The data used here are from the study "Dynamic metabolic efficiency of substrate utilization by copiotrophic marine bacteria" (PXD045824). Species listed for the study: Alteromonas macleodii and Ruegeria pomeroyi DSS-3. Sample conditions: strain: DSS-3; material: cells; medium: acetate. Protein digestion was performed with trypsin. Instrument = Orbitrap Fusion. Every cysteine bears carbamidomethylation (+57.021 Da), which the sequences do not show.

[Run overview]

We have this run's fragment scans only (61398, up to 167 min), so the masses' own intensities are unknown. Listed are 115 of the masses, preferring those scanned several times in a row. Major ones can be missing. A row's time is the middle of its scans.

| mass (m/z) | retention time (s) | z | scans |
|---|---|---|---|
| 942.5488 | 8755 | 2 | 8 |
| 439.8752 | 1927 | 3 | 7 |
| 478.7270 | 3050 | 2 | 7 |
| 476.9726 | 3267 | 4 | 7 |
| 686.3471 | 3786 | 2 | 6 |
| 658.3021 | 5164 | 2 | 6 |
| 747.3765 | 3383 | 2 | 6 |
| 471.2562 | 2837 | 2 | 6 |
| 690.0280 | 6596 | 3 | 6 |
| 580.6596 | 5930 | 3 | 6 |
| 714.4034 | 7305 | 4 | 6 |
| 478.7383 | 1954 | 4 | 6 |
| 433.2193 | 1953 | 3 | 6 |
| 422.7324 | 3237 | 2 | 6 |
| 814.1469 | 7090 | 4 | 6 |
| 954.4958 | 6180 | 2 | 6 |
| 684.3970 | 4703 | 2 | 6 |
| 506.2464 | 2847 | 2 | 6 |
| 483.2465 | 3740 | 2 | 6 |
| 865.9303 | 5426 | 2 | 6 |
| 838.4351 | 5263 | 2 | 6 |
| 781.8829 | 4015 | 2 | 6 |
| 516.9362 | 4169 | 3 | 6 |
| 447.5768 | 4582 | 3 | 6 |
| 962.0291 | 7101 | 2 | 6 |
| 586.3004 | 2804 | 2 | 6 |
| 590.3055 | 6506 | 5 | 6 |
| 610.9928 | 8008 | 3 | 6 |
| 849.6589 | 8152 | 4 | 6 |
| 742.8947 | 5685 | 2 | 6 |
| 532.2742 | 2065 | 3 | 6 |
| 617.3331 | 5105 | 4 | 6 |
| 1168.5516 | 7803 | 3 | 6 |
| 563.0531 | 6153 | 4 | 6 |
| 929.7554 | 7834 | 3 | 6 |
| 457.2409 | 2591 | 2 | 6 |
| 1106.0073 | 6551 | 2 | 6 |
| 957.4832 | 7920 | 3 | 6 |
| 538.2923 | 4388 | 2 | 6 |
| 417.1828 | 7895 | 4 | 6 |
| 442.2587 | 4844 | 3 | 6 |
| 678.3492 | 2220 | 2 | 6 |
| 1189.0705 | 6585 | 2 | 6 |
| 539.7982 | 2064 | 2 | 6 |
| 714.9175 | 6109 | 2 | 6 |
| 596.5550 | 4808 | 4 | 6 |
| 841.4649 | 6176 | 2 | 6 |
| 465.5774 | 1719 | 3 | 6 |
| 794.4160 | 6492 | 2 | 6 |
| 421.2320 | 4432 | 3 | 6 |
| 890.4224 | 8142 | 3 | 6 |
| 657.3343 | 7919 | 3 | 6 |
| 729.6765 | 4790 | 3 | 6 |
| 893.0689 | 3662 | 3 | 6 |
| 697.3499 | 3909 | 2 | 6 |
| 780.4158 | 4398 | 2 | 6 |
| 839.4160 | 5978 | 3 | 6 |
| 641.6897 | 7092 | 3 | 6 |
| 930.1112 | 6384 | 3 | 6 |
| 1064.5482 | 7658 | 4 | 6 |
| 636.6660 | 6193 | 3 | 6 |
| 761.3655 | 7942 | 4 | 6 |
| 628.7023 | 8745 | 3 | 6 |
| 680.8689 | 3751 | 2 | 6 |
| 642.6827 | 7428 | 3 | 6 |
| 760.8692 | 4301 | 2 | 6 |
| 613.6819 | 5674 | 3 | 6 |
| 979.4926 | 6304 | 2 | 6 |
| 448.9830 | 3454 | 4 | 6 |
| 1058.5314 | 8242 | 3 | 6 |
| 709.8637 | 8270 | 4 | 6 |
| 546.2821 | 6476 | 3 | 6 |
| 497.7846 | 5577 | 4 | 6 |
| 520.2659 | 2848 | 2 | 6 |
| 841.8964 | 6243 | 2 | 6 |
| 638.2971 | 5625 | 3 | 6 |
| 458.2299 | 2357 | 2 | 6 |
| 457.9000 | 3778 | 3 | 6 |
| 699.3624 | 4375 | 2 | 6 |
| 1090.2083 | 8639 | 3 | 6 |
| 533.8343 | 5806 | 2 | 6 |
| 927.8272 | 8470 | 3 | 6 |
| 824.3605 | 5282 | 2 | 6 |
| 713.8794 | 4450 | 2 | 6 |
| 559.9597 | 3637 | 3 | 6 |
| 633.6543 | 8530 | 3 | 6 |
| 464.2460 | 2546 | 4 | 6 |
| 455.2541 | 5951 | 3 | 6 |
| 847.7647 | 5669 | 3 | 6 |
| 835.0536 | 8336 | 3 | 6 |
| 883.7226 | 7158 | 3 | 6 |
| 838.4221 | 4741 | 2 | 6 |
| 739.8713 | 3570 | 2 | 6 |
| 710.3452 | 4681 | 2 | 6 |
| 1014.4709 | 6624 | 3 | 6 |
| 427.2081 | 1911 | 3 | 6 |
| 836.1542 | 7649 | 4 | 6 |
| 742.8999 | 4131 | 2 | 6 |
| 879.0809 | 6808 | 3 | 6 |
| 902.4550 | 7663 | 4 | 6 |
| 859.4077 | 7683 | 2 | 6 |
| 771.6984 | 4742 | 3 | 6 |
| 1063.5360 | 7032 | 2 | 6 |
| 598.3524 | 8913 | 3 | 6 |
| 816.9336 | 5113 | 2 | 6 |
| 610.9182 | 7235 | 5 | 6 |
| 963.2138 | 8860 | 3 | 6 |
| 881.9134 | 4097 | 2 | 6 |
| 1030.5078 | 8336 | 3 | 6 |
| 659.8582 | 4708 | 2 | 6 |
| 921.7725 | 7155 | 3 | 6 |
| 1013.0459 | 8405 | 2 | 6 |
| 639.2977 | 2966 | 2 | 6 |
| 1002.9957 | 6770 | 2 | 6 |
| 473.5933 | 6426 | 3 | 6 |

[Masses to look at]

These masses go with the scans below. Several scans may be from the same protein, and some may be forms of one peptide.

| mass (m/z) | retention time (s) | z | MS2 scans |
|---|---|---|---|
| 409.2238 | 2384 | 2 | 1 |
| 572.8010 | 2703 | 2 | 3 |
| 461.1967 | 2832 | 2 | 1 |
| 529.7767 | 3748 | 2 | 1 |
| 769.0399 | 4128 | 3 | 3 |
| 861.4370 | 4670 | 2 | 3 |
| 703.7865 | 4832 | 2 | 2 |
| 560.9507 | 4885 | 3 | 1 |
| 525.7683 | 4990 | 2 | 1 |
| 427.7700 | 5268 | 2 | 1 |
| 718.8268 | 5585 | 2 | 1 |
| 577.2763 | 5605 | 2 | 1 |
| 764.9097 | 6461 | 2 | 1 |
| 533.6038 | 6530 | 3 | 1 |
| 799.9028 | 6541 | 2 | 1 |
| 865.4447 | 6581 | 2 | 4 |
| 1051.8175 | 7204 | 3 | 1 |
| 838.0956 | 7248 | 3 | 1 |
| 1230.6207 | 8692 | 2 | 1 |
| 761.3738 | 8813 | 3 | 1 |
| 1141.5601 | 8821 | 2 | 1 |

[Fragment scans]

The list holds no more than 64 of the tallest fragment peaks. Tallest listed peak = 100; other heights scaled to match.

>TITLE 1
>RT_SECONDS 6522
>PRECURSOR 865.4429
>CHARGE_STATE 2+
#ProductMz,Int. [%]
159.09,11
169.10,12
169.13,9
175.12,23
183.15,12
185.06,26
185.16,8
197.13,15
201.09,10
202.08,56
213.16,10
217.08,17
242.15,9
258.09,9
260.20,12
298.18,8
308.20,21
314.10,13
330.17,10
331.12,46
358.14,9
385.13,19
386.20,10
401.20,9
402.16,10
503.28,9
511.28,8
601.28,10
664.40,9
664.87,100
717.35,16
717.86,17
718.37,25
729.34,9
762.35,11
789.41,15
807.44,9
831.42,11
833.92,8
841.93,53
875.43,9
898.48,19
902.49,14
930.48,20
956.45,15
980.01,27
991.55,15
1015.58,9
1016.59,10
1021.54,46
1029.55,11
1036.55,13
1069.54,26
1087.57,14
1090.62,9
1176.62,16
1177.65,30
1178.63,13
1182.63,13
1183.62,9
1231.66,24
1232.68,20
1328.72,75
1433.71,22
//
Matched peaks: 260.20 y2 | 664.40 y6 | 1021.54 y9 | 511.28 y9++ | 1328.72 y12 | 664.87 y12++ | 202.08 b2 | 331.12 b3 | 402.16 b4 | 185.06 b2-NH3 | 314.10 b3-NH3 | 385.13 b4-NH3 | 242.15 internal GAL | 308.20 internal PPL | 358.14 internal PME
ID: SNEAPPLPMEYGALIK - probable, 90%
From: Diaminopimelate decarboxylase (lysA, Q5LXB8)
Likely interfering peptide: VPTPCFVVDEVAIER, 2+, precursor 865.94. Ions: 175.12 y1 | 197.13 b2 | 298.18 b3 | 831.42 y7 | 930.48 y8 | 1029.55 y9 | 1176.62 y10 | 1433.71 y12

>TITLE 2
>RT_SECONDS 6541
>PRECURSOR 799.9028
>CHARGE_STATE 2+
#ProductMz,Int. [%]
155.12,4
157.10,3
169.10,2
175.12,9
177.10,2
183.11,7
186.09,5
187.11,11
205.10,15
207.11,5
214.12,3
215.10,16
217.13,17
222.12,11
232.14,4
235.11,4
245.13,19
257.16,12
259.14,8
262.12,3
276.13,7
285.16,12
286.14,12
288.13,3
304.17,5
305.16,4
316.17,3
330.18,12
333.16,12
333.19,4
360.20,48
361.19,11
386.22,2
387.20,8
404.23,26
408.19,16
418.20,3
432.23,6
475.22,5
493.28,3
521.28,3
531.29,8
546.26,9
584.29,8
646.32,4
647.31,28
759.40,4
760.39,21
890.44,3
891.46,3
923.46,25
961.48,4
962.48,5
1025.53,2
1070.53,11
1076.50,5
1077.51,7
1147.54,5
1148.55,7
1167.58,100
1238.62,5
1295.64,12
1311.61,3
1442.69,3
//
Matched peaks: 175.12 y1 | 360.20 y3 | 475.22 y4 | 546.26 y5 | 647.31 y6 | 760.39 y7 | 923.46 y8 | 1070.53 y9 | 1167.58 y10 | 584.29 y10++ | 1238.62 y11 | 1295.64 y12 | 1442.69 y13 | 157.10 b2 | 304.17 b3 | 361.19 b4 | 432.23 b5 | 333.19 a4 | 404.23 a5 | 169.10 internal AP | 177.10 internal FG-CO | 186.09 internal GQ | 205.10 internal FG | 217.13 internal PF-CO | 245.13 internal PF | 276.13 internal FGA | 316.17 internal APF | 408.19 internal PFY
ID: GVFGAPFYITADGQR - secure, 99%
From: 2-hydroxychromene-2-carboxylate isomerase (nahD, Q5LNP5)
Likely interfering peptide: DVAYADAMIDLGEGR, 2+, precursor 798.37. Ions: 215.10 b2 | 232.14 y2 | 286.14 b3 | 418.20 y4 | 531.29 y5 | 646.32 y6 | 759.40 y7 | 890.44 y8 | 961.48 y9 | 1076.50 y10 | 1147.54 y11

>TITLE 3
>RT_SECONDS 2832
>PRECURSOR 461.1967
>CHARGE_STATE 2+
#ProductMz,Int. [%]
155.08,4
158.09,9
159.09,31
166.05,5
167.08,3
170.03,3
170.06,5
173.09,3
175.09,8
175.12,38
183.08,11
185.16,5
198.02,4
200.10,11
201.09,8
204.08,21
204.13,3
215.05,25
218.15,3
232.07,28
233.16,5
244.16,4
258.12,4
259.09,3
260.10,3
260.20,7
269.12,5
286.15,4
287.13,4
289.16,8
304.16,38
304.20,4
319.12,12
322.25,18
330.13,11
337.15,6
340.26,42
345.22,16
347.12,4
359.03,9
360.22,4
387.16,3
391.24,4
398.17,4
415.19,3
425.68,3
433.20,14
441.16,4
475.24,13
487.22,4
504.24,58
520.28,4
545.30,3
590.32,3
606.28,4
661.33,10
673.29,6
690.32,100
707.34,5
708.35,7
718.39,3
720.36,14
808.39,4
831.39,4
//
Matched peaks: 175.12 y1 | 304.16 y2 | 433.20 y3 | 504.24 y4 | 690.32 y5 | 425.68 y6++ | 232.07 b2 | 158.09 y1-NH3 | 286.15 y2-H2O | 287.13 y2-NH3 | 415.19 y3-H2O | 487.22 y4-NH3 | 673.29 y5-NH3 | 337.15 y5-NH3++ | 204.08 a2 | 173.09 internal AE-CO | 183.08 internal AE-H2O | 201.09 internal AE | 258.12 internal WA | 259.09 internal EE | 319.12 internal CW-CO | 330.13 internal AEE | 347.12 internal CW | 387.16 internal WAE | 159.09 W immonium
ID: ACWAEER - secure, 99%
From: 2-hydroxychromene-2-carboxylate isomerase (nahD, Q5LNP5)

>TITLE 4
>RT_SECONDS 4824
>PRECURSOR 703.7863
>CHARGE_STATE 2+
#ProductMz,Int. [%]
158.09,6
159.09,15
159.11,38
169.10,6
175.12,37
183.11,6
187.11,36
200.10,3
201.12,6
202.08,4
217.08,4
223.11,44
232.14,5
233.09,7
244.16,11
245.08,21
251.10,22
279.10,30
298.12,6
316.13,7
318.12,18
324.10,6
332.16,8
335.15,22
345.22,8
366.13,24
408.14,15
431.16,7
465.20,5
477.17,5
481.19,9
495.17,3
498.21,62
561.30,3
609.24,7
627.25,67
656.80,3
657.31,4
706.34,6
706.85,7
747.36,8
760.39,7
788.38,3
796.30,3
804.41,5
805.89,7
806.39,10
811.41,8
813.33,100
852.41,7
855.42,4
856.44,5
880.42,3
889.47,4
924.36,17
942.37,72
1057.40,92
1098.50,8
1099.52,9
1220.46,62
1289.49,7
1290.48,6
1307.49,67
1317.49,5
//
Matched peaks: 175.12 y1 | 335.15 y2 | 498.21 y3 | 627.25 y4 | 813.33 y5 | 942.37 y6 | 1057.40 y7 | 1220.46 y8 | 1307.49 y9 | 187.11 b2 | 465.20 b4 | 158.09 y1-NH3 | 318.12 y2-NH3 | 481.19 y3-NH3 | 609.24 y4-H2O | 796.30 y5-NH3 | 924.36 y6-H2O | 1289.49 y9-H2O | 1290.48 y9-NH3 | 169.10 b2-H2O | 332.16 b3-H2O | 159.11 a2 | 217.08 internal DE-CO | 223.11 internal SY-CO | 233.09 internal SY-H2O | 245.08 internal DE | 251.10 internal SY | 279.10 internal YD | 298.12 internal EW-H2O | 316.13 internal EW | 324.10 internal YC | 366.13 internal SYD | 408.14 internal YDE | 431.16 internal DEW | 495.17 internal SYDE | 159.09 W immonium
ID: VSYDEWEYCR - secure, 99%
From: (S)-ureidoglycine aminohydrolase cupin domain-containing protein (SPO3326, Q5LN86)

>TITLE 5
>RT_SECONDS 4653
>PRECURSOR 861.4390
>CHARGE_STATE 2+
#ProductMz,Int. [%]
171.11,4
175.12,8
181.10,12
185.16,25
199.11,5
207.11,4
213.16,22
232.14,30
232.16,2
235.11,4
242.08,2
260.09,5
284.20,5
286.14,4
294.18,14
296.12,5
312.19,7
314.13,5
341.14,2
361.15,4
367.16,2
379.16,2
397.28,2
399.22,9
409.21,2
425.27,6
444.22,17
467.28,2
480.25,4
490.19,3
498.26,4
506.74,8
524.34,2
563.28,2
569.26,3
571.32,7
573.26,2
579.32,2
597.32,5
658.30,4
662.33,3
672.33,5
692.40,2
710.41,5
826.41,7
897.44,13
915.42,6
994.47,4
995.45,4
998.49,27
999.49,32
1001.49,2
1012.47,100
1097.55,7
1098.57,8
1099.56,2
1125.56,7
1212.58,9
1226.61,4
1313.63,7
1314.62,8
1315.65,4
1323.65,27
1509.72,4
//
Matched peaks: 175.12 y1 | 232.14 y2 | 444.22 y4 | 573.26 y5 | 672.33 y6 | 915.42 y9 | 1012.47 y10 | 506.74 y10++ | 563.28 y11++ | 1226.61 y12 | 1323.65 y13 | 662.33 y13++ | 1509.72 y15 | 213.16 b2 | 284.20 b3 | 399.22 b4 | 597.32 b6 | 710.41 b7 | 994.47 y10-H2O | 579.32 b6-H2O | 692.40 b7-H2O | 185.16 a2 | 171.11 internal VA | 181.10 internal PT-H2O | 199.11 internal PT | 286.14 internal VAD | 294.18 internal PTL-H2O | 296.12 internal DPT-H2O | 312.19 internal PTL | 314.13 internal DPT | 341.14 internal PGGE
ID: LVADPTLPGGEVEPDGR - secure, 99%
From: Replication protein (repA, Q5LKS5)

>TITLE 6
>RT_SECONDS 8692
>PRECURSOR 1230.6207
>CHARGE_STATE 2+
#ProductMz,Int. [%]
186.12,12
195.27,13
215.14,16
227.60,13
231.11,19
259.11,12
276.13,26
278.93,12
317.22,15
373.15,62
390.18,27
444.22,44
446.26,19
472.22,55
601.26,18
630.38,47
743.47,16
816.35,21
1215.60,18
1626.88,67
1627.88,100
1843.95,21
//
Matched peaks: 317.22 y3 | 446.26 y4 | 630.38 y6 | 743.47 y7 | 1626.88 y15 | 276.13 b2 | 390.18 b3 | 186.12 y2-H2O | 259.11 b2-NH3 | 373.15 b3-NH3 | 472.22 b4-NH3 | 601.26 b5-NH3 | 816.35 b7-H2O | 1627.88 y15 M+1
ID: QFNVESEPEMEVINAIALELGK - probable, 90%
From: Diaminopimelate decarboxylase (lysA, Q5LXB8)

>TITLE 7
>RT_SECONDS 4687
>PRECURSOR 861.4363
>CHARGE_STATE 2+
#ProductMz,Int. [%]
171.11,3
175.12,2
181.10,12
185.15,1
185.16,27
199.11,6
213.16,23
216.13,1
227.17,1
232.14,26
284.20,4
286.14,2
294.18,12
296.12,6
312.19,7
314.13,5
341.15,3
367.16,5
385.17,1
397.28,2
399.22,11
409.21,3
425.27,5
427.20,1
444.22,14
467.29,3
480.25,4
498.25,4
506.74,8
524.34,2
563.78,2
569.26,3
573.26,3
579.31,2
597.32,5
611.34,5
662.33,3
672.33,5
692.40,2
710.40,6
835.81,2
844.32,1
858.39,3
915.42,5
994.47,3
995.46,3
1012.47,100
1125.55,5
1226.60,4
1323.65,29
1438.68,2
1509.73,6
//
Same precursor as scan 5. Recurring here: scan 5's y5, y6, y9, y10, y10++, y12, y13 and y13++.
Matched peaks: 175.12 y1 | 232.14 y2 | 444.22 y4 | 573.26 y5 | 672.33 y6 | 858.39 y8 | 915.42 y9 | 1012.47 y10 | 506.74 y10++ | 1125.55 y11 | 1226.60 y12 | 1323.65 y13 | 662.33 y13++ | 1438.68 y14 | 213.16 b2 | 284.20 b3 | 399.22 b4 | 597.32 b6 | 710.40 b7 | 579.31 b6-H2O | 692.40 b7-H2O | 185.16 a2 | 171.11 internal VA | 181.10 internal PT-H2O | 199.11 internal PT | 286.14 internal VAD | 294.18 internal PTL-H2O | 296.12 internal DPT-H2O | 312.19 internal PTL | 314.13 internal DPT | 341.15 internal PGGE | 385.17 internal ADPT | 569.26 internal PGGEVE
ID: LVADPTLPGGEVEPDGR - secure, 99%
From: Replication protein (repA, Q5LKS5)

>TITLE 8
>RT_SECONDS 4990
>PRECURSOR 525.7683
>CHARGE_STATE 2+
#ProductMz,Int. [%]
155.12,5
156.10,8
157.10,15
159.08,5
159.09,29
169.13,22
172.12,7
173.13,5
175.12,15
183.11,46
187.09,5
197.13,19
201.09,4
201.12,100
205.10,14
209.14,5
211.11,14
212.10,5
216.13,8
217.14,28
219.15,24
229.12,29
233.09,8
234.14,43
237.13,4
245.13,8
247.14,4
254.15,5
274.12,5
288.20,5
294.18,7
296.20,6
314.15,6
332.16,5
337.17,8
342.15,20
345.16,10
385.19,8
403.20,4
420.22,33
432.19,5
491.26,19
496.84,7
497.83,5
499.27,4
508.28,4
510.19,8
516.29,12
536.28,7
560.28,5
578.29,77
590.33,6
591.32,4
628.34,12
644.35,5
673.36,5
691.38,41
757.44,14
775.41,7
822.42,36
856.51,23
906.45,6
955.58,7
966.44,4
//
Matched peaks: 234.14 y2 | 420.22 y3 | 491.26 y4 | 578.29 y5 | 691.38 y6 | 822.42 y7 | 229.12 b2 | 560.28 b5 | 216.13 y2-H2O | 403.20 y3-NH3 | 673.36 y6-H2O | 211.11 b2-H2O | 342.15 b3-H2O | 201.12 a2 | 332.16 a3 | 159.08 internal SA | 217.14 internal ML-CO | 245.13 internal ML | 274.12 internal WS | 345.16 internal SAW | 432.19 internal SAWS | 159.09 W immonium
ID: EVMLSAWSK - secure, 99%
From: Replication protein (repA, Q5LKS5)

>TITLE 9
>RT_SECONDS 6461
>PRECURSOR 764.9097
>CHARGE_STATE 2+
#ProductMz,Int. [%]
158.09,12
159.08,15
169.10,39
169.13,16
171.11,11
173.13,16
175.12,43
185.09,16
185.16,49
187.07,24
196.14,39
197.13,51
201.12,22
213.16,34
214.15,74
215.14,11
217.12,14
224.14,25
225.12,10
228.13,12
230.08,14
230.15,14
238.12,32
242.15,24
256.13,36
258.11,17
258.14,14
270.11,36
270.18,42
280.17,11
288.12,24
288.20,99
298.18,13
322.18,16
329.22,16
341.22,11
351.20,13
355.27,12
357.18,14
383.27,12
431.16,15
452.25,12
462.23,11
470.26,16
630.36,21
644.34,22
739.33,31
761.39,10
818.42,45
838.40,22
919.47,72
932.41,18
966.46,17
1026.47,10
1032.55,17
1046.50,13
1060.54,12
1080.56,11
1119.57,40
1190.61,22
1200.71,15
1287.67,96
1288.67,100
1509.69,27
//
Matched peaks: 175.12 y1 | 288.20 y2 | 630.36 y6 | 761.39 y7 | 818.42 y8 | 919.47 y9 | 1032.55 y10 | 1119.57 y11 | 1190.61 y12 | 1287.67 y13 | 644.34 y13++ | 242.15 b2 | 158.09 y1-NH3 | 224.14 b2-H2O | 225.12 b2-NH3 | 322.18 b3-NH3 | 214.15 a2 | 228.13 internal GLG | 238.12 internal PAS-H2O | 256.13 internal PAS | 470.26 internal PASIT | 1288.67 y13 M+1
ID: QLPASITGMGLGDLR - secure, 99%
From: Replication protein (repA, Q5LKS5)
Likely interfering peptide: GETIPSISPSMDIQVSSNFER, 3+, precursor 765.37. Ions: 187.07 b2 | 288.12 b3 | 739.33 y6 | 838.40 y7 | 966.46 y8 | 1509.69 y13

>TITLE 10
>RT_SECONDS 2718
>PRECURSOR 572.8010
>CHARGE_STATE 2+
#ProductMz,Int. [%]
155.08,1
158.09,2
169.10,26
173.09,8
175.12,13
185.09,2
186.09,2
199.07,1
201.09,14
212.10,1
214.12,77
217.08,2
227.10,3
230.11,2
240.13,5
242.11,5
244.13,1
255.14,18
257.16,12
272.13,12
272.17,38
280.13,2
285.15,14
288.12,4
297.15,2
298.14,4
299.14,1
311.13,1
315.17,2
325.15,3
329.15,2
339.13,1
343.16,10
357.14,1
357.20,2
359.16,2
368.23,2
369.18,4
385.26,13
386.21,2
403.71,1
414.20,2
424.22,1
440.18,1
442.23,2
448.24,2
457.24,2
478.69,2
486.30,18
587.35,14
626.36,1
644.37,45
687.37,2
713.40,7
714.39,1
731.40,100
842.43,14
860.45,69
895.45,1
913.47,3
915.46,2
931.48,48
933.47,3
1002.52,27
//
Matched peaks: 175.12 y1 | 272.17 y2 | 385.26 y3 | 486.30 y4 | 587.35 y5 | 644.37 y6 | 731.40 y7 | 860.45 y8 | 931.48 y9 | 1002.52 y10 | 214.12 b3 | 285.15 b4 | 414.20 b5 | 158.09 y1-NH3 | 255.14 y2-NH3 | 368.23 y3-NH3 | 626.36 y6-H2O | 713.40 y7-H2O | 357.20 y7-H2O++ | 842.43 y8-H2O | 913.47 y9-H2O | 457.24 y9-H2O++ | 257.16 a4 | 173.09 internal AE-CO | 199.07 internal ES-H2O | 201.09 internal AE | 217.08 internal ES | 272.13 internal AAE | 288.12 internal AES | 343.16 internal AAAE | 359.16 internal AAES
ID: AAAAESGTTLPR - secure, 99%
From: Replication protein (repA, Q5LKS5)

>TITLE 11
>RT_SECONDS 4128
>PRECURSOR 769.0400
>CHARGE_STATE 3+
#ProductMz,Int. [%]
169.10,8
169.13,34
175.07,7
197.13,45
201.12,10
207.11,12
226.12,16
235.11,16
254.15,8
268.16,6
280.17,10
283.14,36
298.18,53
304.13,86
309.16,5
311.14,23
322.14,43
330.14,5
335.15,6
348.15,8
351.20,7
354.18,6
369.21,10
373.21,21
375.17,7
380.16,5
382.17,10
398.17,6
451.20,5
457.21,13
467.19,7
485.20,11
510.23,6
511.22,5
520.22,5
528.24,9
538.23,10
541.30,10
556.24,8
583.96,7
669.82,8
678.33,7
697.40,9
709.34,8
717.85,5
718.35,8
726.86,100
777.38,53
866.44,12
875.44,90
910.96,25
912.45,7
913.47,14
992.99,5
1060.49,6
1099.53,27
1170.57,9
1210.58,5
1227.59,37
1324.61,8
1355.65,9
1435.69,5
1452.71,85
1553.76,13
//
Matched peaks: 373.21 y3 | 541.30 y5 | 697.40 y6 | 913.47 y8 | 1099.53 y10 | 1170.57 y11 | 1227.59 y12 | 1355.65 y13 | 678.33 y13++ | 1452.71 y14 | 726.86 y14++ | 1553.76 y15 | 777.38 y15++ | 875.44 y17++ | 910.96 y18++ | 175.07 b2 | 322.14 b3 | 485.20 b4 | 556.24 b5 | 1210.58 y12-NH3 | 669.82 y13-NH3++ | 1435.69 y14-NH3 | 717.85 y14-H2O++ | 718.35 y14-NH3++ | 866.44 y17-H2O++ | 304.13 b3-H2O | 467.19 b4-H2O | 538.23 b5-H2O | 457.21 a4 | 528.24 a5 | 169.10 internal AP | 169.13 internal PV-CO | 197.13 internal PV | 201.12 internal VT | 207.11 internal SF-CO | 226.12 internal PQ | 235.11 internal SF | 268.16 internal APV | 280.17 internal PVT-H2O | 283.14 internal FY-CO | 298.18 internal PVT | 311.14 internal FY | 354.18 internal PQGA | 369.21 internal APVT | 380.16 internal SFY-H2O | 382.17 internal FYA | 398.17 internal SFY
ID: SSFYAPVTPQGAGESERPAPEK - secure, 99%
From: (S)-ureidoglycine aminohydrolase cupin domain-containing protein (SPO3326, Q5LN86)

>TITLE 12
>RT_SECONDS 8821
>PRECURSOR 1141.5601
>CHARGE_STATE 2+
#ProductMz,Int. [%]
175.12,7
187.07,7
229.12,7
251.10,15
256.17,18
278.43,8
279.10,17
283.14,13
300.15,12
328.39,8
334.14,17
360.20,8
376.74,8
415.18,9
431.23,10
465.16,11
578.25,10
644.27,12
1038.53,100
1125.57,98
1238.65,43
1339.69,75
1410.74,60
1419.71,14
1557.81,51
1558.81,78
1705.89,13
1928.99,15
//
Matched peaks: 175.12 y1 | 360.20 y3 | 431.23 y4 | 1038.53 y9 | 1125.57 y10 | 1238.65 y11 | 1339.69 y12 | 1410.74 y13 | 1557.81 y14 | 187.07 b2 | 300.15 b3 | 415.18 b4 | 578.25 b5 | 229.12 internal DI | 251.10 internal SY | 279.10 internal DY | 1558.81 y14 M+1
ID: ADIDYFFATLSPFSYLAGQR - secure, 99%
From: 2-hydroxychromene-2-carboxylate isomerase (nahD, Q5LNP5)

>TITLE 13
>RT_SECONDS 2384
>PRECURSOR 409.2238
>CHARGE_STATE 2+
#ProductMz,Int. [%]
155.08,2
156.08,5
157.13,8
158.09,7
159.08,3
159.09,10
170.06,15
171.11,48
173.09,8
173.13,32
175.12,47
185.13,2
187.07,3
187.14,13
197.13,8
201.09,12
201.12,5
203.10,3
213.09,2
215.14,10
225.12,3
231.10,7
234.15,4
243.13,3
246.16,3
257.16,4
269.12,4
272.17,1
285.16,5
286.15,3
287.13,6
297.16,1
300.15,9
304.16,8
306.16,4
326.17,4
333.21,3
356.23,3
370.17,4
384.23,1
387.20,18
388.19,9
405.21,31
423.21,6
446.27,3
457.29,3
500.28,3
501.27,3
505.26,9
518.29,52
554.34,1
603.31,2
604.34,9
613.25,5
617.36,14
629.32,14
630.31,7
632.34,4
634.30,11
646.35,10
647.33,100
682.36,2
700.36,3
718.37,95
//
Matched peaks: 175.12 y1 | 304.16 y2 | 405.21 y3 | 518.29 y4 | 647.33 y5 | 718.37 y6 | 171.11 b2 | 300.15 b3 | 158.09 y1-NH3 | 286.15 y2-H2O | 287.13 y2-NH3 | 387.20 y3-H2O | 388.19 y3-NH3 | 500.28 y4-H2O | 501.27 y4-NH3 | 629.32 y5-H2O | 630.31 y5-NH3 | 700.36 y6-H2O | 173.09 internal AE-CO | 187.14 internal LT-CO | 197.13 internal LT-H2O | 201.09 internal AE | 203.10 internal TE-CO | 213.09 internal TE-H2O | 215.14 internal LT | 225.12 internal EL-H2O | 231.10 internal TE | 243.13 internal EL
ID: VAELTER - secure, 99%
From: Diaminopimelate decarboxylase (lysA, Q5LXB8)

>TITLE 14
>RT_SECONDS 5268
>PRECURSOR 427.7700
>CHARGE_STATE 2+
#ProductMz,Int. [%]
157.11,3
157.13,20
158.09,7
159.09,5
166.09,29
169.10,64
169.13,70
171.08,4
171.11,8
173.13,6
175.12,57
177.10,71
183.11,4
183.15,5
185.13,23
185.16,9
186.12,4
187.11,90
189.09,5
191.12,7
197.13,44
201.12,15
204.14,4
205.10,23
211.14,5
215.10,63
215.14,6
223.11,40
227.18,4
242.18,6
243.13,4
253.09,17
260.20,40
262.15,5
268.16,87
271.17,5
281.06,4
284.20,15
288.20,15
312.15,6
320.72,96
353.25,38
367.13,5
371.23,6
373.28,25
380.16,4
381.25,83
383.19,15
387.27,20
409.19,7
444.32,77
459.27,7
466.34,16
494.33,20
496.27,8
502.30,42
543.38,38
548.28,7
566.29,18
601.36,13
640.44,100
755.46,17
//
Matched peaks: 260.20 y2 | 373.28 y3 | 444.32 y4 | 543.38 y5 | 640.44 y6 | 320.72 y6++ | 755.46 y7 | 215.10 b2 | 312.15 b3 | 242.18 y2-H2O | 187.11 a2 | 268.16 internal PVA | 284.20 internal VAL | 381.25 internal PVAL | 383.19 internal DPVA | 494.33 internal PVALL
ID: VDPVALLK - secure, 99%
From: histidine kinase (SPO2173, Q5LRF6)

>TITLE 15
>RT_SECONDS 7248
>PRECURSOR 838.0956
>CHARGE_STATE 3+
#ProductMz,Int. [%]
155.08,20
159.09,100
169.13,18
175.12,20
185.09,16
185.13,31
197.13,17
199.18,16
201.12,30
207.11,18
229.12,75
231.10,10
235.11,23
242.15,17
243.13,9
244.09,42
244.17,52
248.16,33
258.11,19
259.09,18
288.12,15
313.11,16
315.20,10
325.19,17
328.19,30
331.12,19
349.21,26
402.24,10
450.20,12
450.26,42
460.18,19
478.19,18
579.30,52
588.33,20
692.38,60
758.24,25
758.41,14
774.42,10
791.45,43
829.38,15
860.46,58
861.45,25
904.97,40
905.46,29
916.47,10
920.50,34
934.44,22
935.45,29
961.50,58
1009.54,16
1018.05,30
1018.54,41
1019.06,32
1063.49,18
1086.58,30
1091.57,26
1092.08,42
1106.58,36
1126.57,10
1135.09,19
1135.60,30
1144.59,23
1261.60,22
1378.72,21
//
Matched peaks: 248.16 y2 | 349.21 y3 | 450.26 y4 | 579.30 y5 | 692.38 y6 | 791.45 y7 | 920.50 y8 | 1106.58 y9 | 904.97 y16++ | 961.50 y17++ | 1018.05 y18++ | 1091.57 y19++ | 1135.09 y20++ | 244.09 b3 | 331.12 b4 | 478.19 b5 | 860.46 b8 | 774.42 y7-NH3 | 1009.54 y18-NH3++ | 1126.57 y20-NH3++ | 313.11 b4-H2O | 460.18 b5-H2O | 1144.59 b11-NH3 | 450.20 a5 | 155.08 internal PG | 201.12 internal EV-CO | 207.11 internal SF-CO | 229.12 internal EV | 231.10 internal ET | 235.11 internal SF | 243.13 internal IE | 159.09 W immonium | 1092.08 y19++ M+1 | 1135.60 y20++ M+1
ID: AGDSFILRPGFSGTWEVIETTTK - secure, 99%
From: (S)-ureidoglycine aminohydrolase cupin domain-containing protein (SPO3326, Q5LN86)

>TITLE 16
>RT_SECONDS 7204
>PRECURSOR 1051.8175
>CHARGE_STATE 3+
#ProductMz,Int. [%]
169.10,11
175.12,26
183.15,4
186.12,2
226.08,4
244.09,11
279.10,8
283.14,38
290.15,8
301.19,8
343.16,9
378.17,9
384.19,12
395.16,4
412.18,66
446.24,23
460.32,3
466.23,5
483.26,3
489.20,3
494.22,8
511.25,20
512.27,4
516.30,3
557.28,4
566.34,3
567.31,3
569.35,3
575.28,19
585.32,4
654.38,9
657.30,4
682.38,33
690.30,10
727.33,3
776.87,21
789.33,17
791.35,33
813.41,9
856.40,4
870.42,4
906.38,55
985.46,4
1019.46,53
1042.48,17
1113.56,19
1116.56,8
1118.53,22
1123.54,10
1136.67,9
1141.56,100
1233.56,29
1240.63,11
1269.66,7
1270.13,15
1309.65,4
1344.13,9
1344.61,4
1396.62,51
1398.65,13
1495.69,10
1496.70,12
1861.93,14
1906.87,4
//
Matched peaks: no assignments
ID: none found

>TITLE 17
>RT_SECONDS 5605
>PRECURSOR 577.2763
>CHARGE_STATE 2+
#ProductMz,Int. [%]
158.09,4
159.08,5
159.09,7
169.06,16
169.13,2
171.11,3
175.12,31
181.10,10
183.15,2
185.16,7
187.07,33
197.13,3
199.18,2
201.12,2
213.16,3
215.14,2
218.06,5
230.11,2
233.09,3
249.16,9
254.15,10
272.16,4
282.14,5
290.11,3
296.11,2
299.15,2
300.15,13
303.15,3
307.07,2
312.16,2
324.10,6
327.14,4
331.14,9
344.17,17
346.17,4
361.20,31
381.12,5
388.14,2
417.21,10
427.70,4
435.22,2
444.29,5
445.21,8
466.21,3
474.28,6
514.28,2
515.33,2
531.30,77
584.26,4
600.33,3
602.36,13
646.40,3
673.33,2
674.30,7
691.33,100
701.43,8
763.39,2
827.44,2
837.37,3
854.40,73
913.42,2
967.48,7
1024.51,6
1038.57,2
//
Matched peaks: 175.12 y1 | 361.20 y2 | 474.28 y3 | 531.30 y4 | 691.33 y5 | 346.17 y5++ | 854.40 y6 | 427.70 y6++ | 967.48 y7 | 1024.51 y8 | 187.07 b2 | 300.15 b3 | 158.09 y1-NH3 | 344.17 y2-NH3 | 674.30 y5-NH3 | 837.37 y6-NH3 | 169.06 b2-H2O | 282.14 b3-H2O | 445.21 b4-H2O | 159.08 a2 | 272.16 a3 | 171.11 internal GL | 218.06 internal CG | 296.11 internal YC-CO | 324.10 internal YC | 331.14 internal CGI | 381.12 internal YCG | 159.09 W immonium
ID: EGLYCGIWR - secure, 99%
From: (S)-ureidoglycine aminohydrolase cupin domain-containing protein (SPO3326, Q5LN86)
Likely interfering peptide: ITDPVSGQDIVSAGIVR, 3+, precursor 576.31. Ions: 215.14 b2 | 444.29 y4 | 602.36 y6 | 701.43 y7 | 913.42 b9

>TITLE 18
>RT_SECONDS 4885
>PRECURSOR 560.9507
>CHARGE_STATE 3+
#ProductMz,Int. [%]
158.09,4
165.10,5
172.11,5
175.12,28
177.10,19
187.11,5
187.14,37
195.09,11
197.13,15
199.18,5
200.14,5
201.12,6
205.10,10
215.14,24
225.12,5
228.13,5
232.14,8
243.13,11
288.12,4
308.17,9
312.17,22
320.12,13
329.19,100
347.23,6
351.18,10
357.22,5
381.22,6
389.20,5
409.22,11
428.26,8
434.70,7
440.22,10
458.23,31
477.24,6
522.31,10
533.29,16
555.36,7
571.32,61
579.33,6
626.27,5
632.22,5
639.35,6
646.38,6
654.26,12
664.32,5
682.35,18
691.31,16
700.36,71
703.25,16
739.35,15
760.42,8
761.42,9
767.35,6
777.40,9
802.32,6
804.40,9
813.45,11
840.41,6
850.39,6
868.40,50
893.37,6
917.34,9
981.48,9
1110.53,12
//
Matched peaks: 175.12 y1 | 232.14 y2 | 329.19 y3 | 165.10 y3++ | 458.23 y4 | 571.32 y5 | 700.36 y6 | 813.45 y7 | 215.14 b2 | 409.22 b4 | 522.31 b5 | 739.35 b7 | 868.40 b8 | 434.70 b8++ | 981.48 b9 | 1110.53 b10 | 158.09 y1-NH3 | 312.17 y3-NH3 | 440.22 y4-H2O | 682.35 y6-H2O | 197.13 b2-H2O | 850.39 b8-H2O | 187.14 a2 | 381.22 a4 | 840.41 a8 | 195.09 internal GH | 225.12 internal EI-H2O | 243.13 internal EI | 308.17 internal LGH
ID: TLGHLGCEIEIEPGR - secure, 99%
From: Diaminopimelate decarboxylase (lysA, Q5LXB8)
Likely interfering peptide: VNHPNEILNIGETVK, 3+, precursor 559.64. Ions: 347.23 y3 | 351.18 b3 | 533.29 y5 | 646.38 y6 | 691.31 b6 | 760.42 y7 | 804.40 b7

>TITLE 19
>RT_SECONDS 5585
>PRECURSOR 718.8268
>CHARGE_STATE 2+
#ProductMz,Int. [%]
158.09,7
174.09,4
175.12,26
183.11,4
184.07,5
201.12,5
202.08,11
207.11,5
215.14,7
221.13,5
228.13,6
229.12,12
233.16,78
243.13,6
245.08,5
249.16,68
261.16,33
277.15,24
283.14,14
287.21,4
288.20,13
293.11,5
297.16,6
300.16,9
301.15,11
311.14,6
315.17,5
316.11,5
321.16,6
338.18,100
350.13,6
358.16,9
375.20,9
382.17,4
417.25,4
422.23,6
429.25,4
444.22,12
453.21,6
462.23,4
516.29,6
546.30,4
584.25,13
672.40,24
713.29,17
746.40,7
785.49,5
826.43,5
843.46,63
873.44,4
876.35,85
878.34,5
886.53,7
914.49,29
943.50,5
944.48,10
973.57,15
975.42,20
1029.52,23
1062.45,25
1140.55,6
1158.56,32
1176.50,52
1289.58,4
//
Matched peaks: 175.12 y1 | 338.18 y2 | 453.21 y3 | 584.25 y4 | 713.29 y5 | 876.35 y6 | 975.42 y7 | 1062.45 y8 | 1176.50 y9 | 1289.58 y10 | 261.16 b2 | 375.20 b3 | 462.23 b4 | 158.09 y1-NH3 | 321.16 y2-NH3 | 444.22 b4-H2O | 233.16 a2 | 174.09 internal NS-CO | 184.07 internal NS-H2O | 202.08 internal NS | 228.13 internal LN | 283.14 internal NSV-H2O | 293.11 internal YE | 297.16 internal LNS-H2O | 301.15 internal NSV | 315.17 internal LNS
ID: FLNSVYEMDYR - secure, 99%
From: Replication protein (repA, Q5LKS5)
Likely interfering peptide: YLEDAPSLEELR, 2+, precursor 717.86. Ions: 277.15 b2 | 288.20 y2 | 417.25 y3 | 746.40 y6 | 843.46 y7 | 914.49 y8 | 1029.52 y9 | 1158.56 y10

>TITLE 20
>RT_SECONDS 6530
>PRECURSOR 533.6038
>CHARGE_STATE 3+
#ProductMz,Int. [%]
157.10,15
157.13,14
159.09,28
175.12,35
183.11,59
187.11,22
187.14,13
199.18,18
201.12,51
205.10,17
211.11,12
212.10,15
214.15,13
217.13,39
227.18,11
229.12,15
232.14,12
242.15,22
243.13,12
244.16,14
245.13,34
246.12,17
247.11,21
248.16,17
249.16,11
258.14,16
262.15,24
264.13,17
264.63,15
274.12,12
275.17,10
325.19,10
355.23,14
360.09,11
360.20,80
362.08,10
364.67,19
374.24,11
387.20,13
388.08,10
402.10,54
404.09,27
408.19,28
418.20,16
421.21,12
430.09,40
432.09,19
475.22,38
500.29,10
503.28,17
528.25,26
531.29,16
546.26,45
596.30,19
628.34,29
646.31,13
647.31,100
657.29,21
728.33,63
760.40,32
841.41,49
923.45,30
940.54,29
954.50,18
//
The same neutral mass as scan 2, at another charge and at about the same time. Shared peaks include that scan's b2, y1, y3, y4, y5, y6, y7 and y8.
Matched peaks: 175.12 y1 | 360.20 y3 | 475.22 y4 | 546.26 y5 | 647.31 y6 | 760.40 y7 | 923.45 y8 | 157.10 b2 | 528.25 y5-H2O | 264.63 y5-H2O++ | 408.19 internal PFY
ID: GVFGAPFYITADGQR - secure, 99%
From: 2-hydroxychromene-2-carboxylate isomerase (nahD, Q5LNP5)
Likely interfering peptide: QYLLQIIAEHESR, 3+, precursor 533.95. Ions: 262.15 y2 | 657.29 y5 | 728.33 y6 | 841.41 y7 | 954.50 y8

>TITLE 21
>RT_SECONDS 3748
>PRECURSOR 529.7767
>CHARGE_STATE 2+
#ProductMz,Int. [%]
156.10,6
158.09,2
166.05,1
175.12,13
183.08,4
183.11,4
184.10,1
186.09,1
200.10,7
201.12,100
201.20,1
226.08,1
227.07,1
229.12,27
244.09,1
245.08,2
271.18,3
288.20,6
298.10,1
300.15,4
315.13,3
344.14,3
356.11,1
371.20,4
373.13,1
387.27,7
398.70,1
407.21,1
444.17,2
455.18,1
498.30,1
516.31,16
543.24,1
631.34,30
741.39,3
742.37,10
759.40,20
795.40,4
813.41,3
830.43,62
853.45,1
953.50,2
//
Matched peaks: 175.12 y1 | 288.20 y2 | 387.27 y3 | 516.31 y4 | 631.34 y5 | 759.40 y6 | 830.43 y7 | 229.12 b2 | 300.15 b3 | 543.24 b5 | 158.09 y1-NH3 | 271.18 y2-NH3 | 498.30 y4-H2O | 741.39 y6-H2O | 742.37 y6-NH3 | 371.20 y6-H2O++ | 813.41 y7-NH3 | 407.21 y7-NH3++ | 201.12 a2 | 200.10 internal AQ | 227.07 internal DE-H2O | 244.09 internal QD | 245.08 internal DE | 315.13 internal AQD | 344.14 internal DEV | 373.13 internal QDE | 444.17 internal AQDE
ID: DIAQDEVIR - secure, 99%
From: 2-hydroxychromene-2-carboxylate isomerase (nahD, Q5LNP5)

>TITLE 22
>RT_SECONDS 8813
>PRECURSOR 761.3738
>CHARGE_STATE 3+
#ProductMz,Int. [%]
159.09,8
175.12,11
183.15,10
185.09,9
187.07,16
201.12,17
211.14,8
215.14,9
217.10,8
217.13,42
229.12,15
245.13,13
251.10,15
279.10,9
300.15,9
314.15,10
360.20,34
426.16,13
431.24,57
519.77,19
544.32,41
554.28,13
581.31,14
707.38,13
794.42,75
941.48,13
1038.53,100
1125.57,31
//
Same neutral mass as scan 12, at another charge and at about the same time. The peaks in common include scan 12's b2, b3, y1, y3, y4, y9 and y10.
Matched peaks: 175.12 y1 | 360.20 y3 | 431.24 y4 | 544.32 y5 | 707.38 y6 | 794.42 y7 | 941.48 y8 | 1038.53 y9 | 519.77 y9++ | 1125.57 y10 | 187.07 b2 | 300.15 b3 | 554.28 y10-H2O++ | 185.09 internal SP | 201.12 internal LS | 215.14 internal TL | 217.13 internal PF-CO | 229.12 internal DI | 245.13 internal PF | 251.10 internal SY | 279.10 internal DY | 426.16 internal DYF
ID: ADIDYFFATLSPFSYLAGQR - secure, 99%
From: 2-hydroxychromene-2-carboxylate isomerase (nahD, Q5LNP5)

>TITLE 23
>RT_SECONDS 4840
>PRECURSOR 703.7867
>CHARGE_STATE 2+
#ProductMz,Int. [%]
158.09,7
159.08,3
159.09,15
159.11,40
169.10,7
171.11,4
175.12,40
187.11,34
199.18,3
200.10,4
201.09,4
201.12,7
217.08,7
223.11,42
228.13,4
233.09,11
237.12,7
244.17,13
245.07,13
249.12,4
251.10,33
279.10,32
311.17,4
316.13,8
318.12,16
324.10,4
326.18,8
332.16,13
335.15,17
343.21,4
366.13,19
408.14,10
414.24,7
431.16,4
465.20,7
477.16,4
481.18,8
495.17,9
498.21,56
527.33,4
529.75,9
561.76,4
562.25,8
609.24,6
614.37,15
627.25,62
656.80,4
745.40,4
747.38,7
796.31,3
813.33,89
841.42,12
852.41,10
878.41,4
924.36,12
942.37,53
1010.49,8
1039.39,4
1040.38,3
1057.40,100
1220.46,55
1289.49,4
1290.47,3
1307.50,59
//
Same precursor as scan 4 and at about the same time. Recurring here: scan 4's y2, y3, y4, y5, y6, y7, y8 and y9.
Matched peaks: 175.12 y1 | 335.15 y2 | 498.21 y3 | 627.25 y4 | 813.33 y5 | 942.37 y6 | 1057.40 y7 | 1220.46 y8 | 1307.50 y9 | 187.11 b2 | 465.20 b4 | 158.09 y1-NH3 | 318.12 y2-NH3 | 481.18 y3-NH3 | 609.24 y4-H2O | 796.31 y5-NH3 | 924.36 y6-H2O | 1039.39 y7-H2O | 1040.38 y7-NH3 | 1289.49 y9-H2O | 1290.47 y9-NH3 | 169.10 b2-H2O | 332.16 b3-H2O | 159.11 a2 | 217.08 internal DE-CO | 223.11 internal SY-CO | 233.09 internal SY-H2O | 245.07 internal DE | 251.10 internal SY | 279.10 internal YD | 316.13 internal EW | 324.10 internal YC | 366.13 internal SYD | 408.14 internal YDE | 431.16 internal DEW | 495.17 internal SYDE | 159.09 W immonium
ID: VSYDEWEYCR - secure, 99%
From: (S)-ureidoglycine aminohydrolase cupin domain-containing protein (SPO3326, Q5LN86)

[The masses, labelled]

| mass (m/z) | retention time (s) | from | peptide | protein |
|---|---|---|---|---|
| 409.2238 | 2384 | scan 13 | VAELTER | lysA |
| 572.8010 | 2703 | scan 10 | AAAAESGTTLPR | repA |
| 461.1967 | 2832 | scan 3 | ACWAEER | nahD |
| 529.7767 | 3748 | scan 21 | DIAQDEVIR | nahD |
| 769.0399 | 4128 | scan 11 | SSFYAPVTPQGAGESERPAPEK | (S)-ureidoglycine aminohydrolase cupin domain-containing protein (Q5LN86) |
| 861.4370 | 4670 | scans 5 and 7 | LVADPTLPGGEVEPDGR | repA |
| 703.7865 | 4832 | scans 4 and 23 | VSYDEWEYCR | (S)-ureidoglycine aminohydrolase cupin domain-containing protein (Q5LN86) |
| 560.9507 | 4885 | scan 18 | TLGHLGCEIEIEPGR | lysA |
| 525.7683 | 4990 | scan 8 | EVMLSAWSK | repA |
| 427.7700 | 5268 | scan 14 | VDPVALLK | histidine kinase (Q5LRF6) |
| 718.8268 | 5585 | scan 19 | FLNSVYEMDYR | repA |
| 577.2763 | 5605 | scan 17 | EGLYCGIWR | (S)-ureidoglycine aminohydrolase cupin domain-containing protein (Q5LN86) |
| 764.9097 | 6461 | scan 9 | QLPASITGMGLGDLR | repA |
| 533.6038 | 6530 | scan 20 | GVFGAPFYITADGQR | nahD |
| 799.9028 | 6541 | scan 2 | GVFGAPFYITADGQR | nahD |
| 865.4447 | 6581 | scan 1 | SNEAPPLPMEYGALIK | lysA |
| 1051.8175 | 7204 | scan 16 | no label | - |
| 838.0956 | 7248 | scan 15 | AGDSFILRPGFSGTWEVIETTTK | (S)-ureidoglycine aminohydrolase cupin domain-containing protein (Q5LN86) |
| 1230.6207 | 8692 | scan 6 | QFNVESEPEMEVINAIALELGK | lysA |
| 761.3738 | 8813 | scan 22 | ADIDYFFATLSPFSYLAGQR | nahD |
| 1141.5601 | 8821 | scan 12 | ADIDYFFATLSPFSYLAGQR | nahD |

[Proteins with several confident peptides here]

- Scans 1, 6, 13 and 18: 4 peptides of Diaminopimelate decarboxylase (lysA, Q5LXB8). These scans cover residues 121-142, 217-223, 247-262 and 264-278 of its 421 residues.
- Scans 2, 3, 12, 20, 21 and 22: 4 peptides of 2-hydroxychromene-2-carboxylate isomerase (nahD, Q5LNP5). These scans cover residues 2-21, 117-132 and 167-181 of its 200 residues.
- Scans 4, 11, 15, 17 and 23: 4 peptides of (S)-ureidoglycine aminohydrolase cupin domain-containing protein (SPO3326, Q5LN86). These scans cover residues 2-23, 40-48, 56-65 and 85-107 of its 113 residues.
- Scans 5, 7, 8, 9, 10 and 19: 5 peptides of Replication protein (repA, Q5LKS5). These scans cover residues 58-74, 184-195, 197-211, 389-399 and 422-430 of its 435 residues.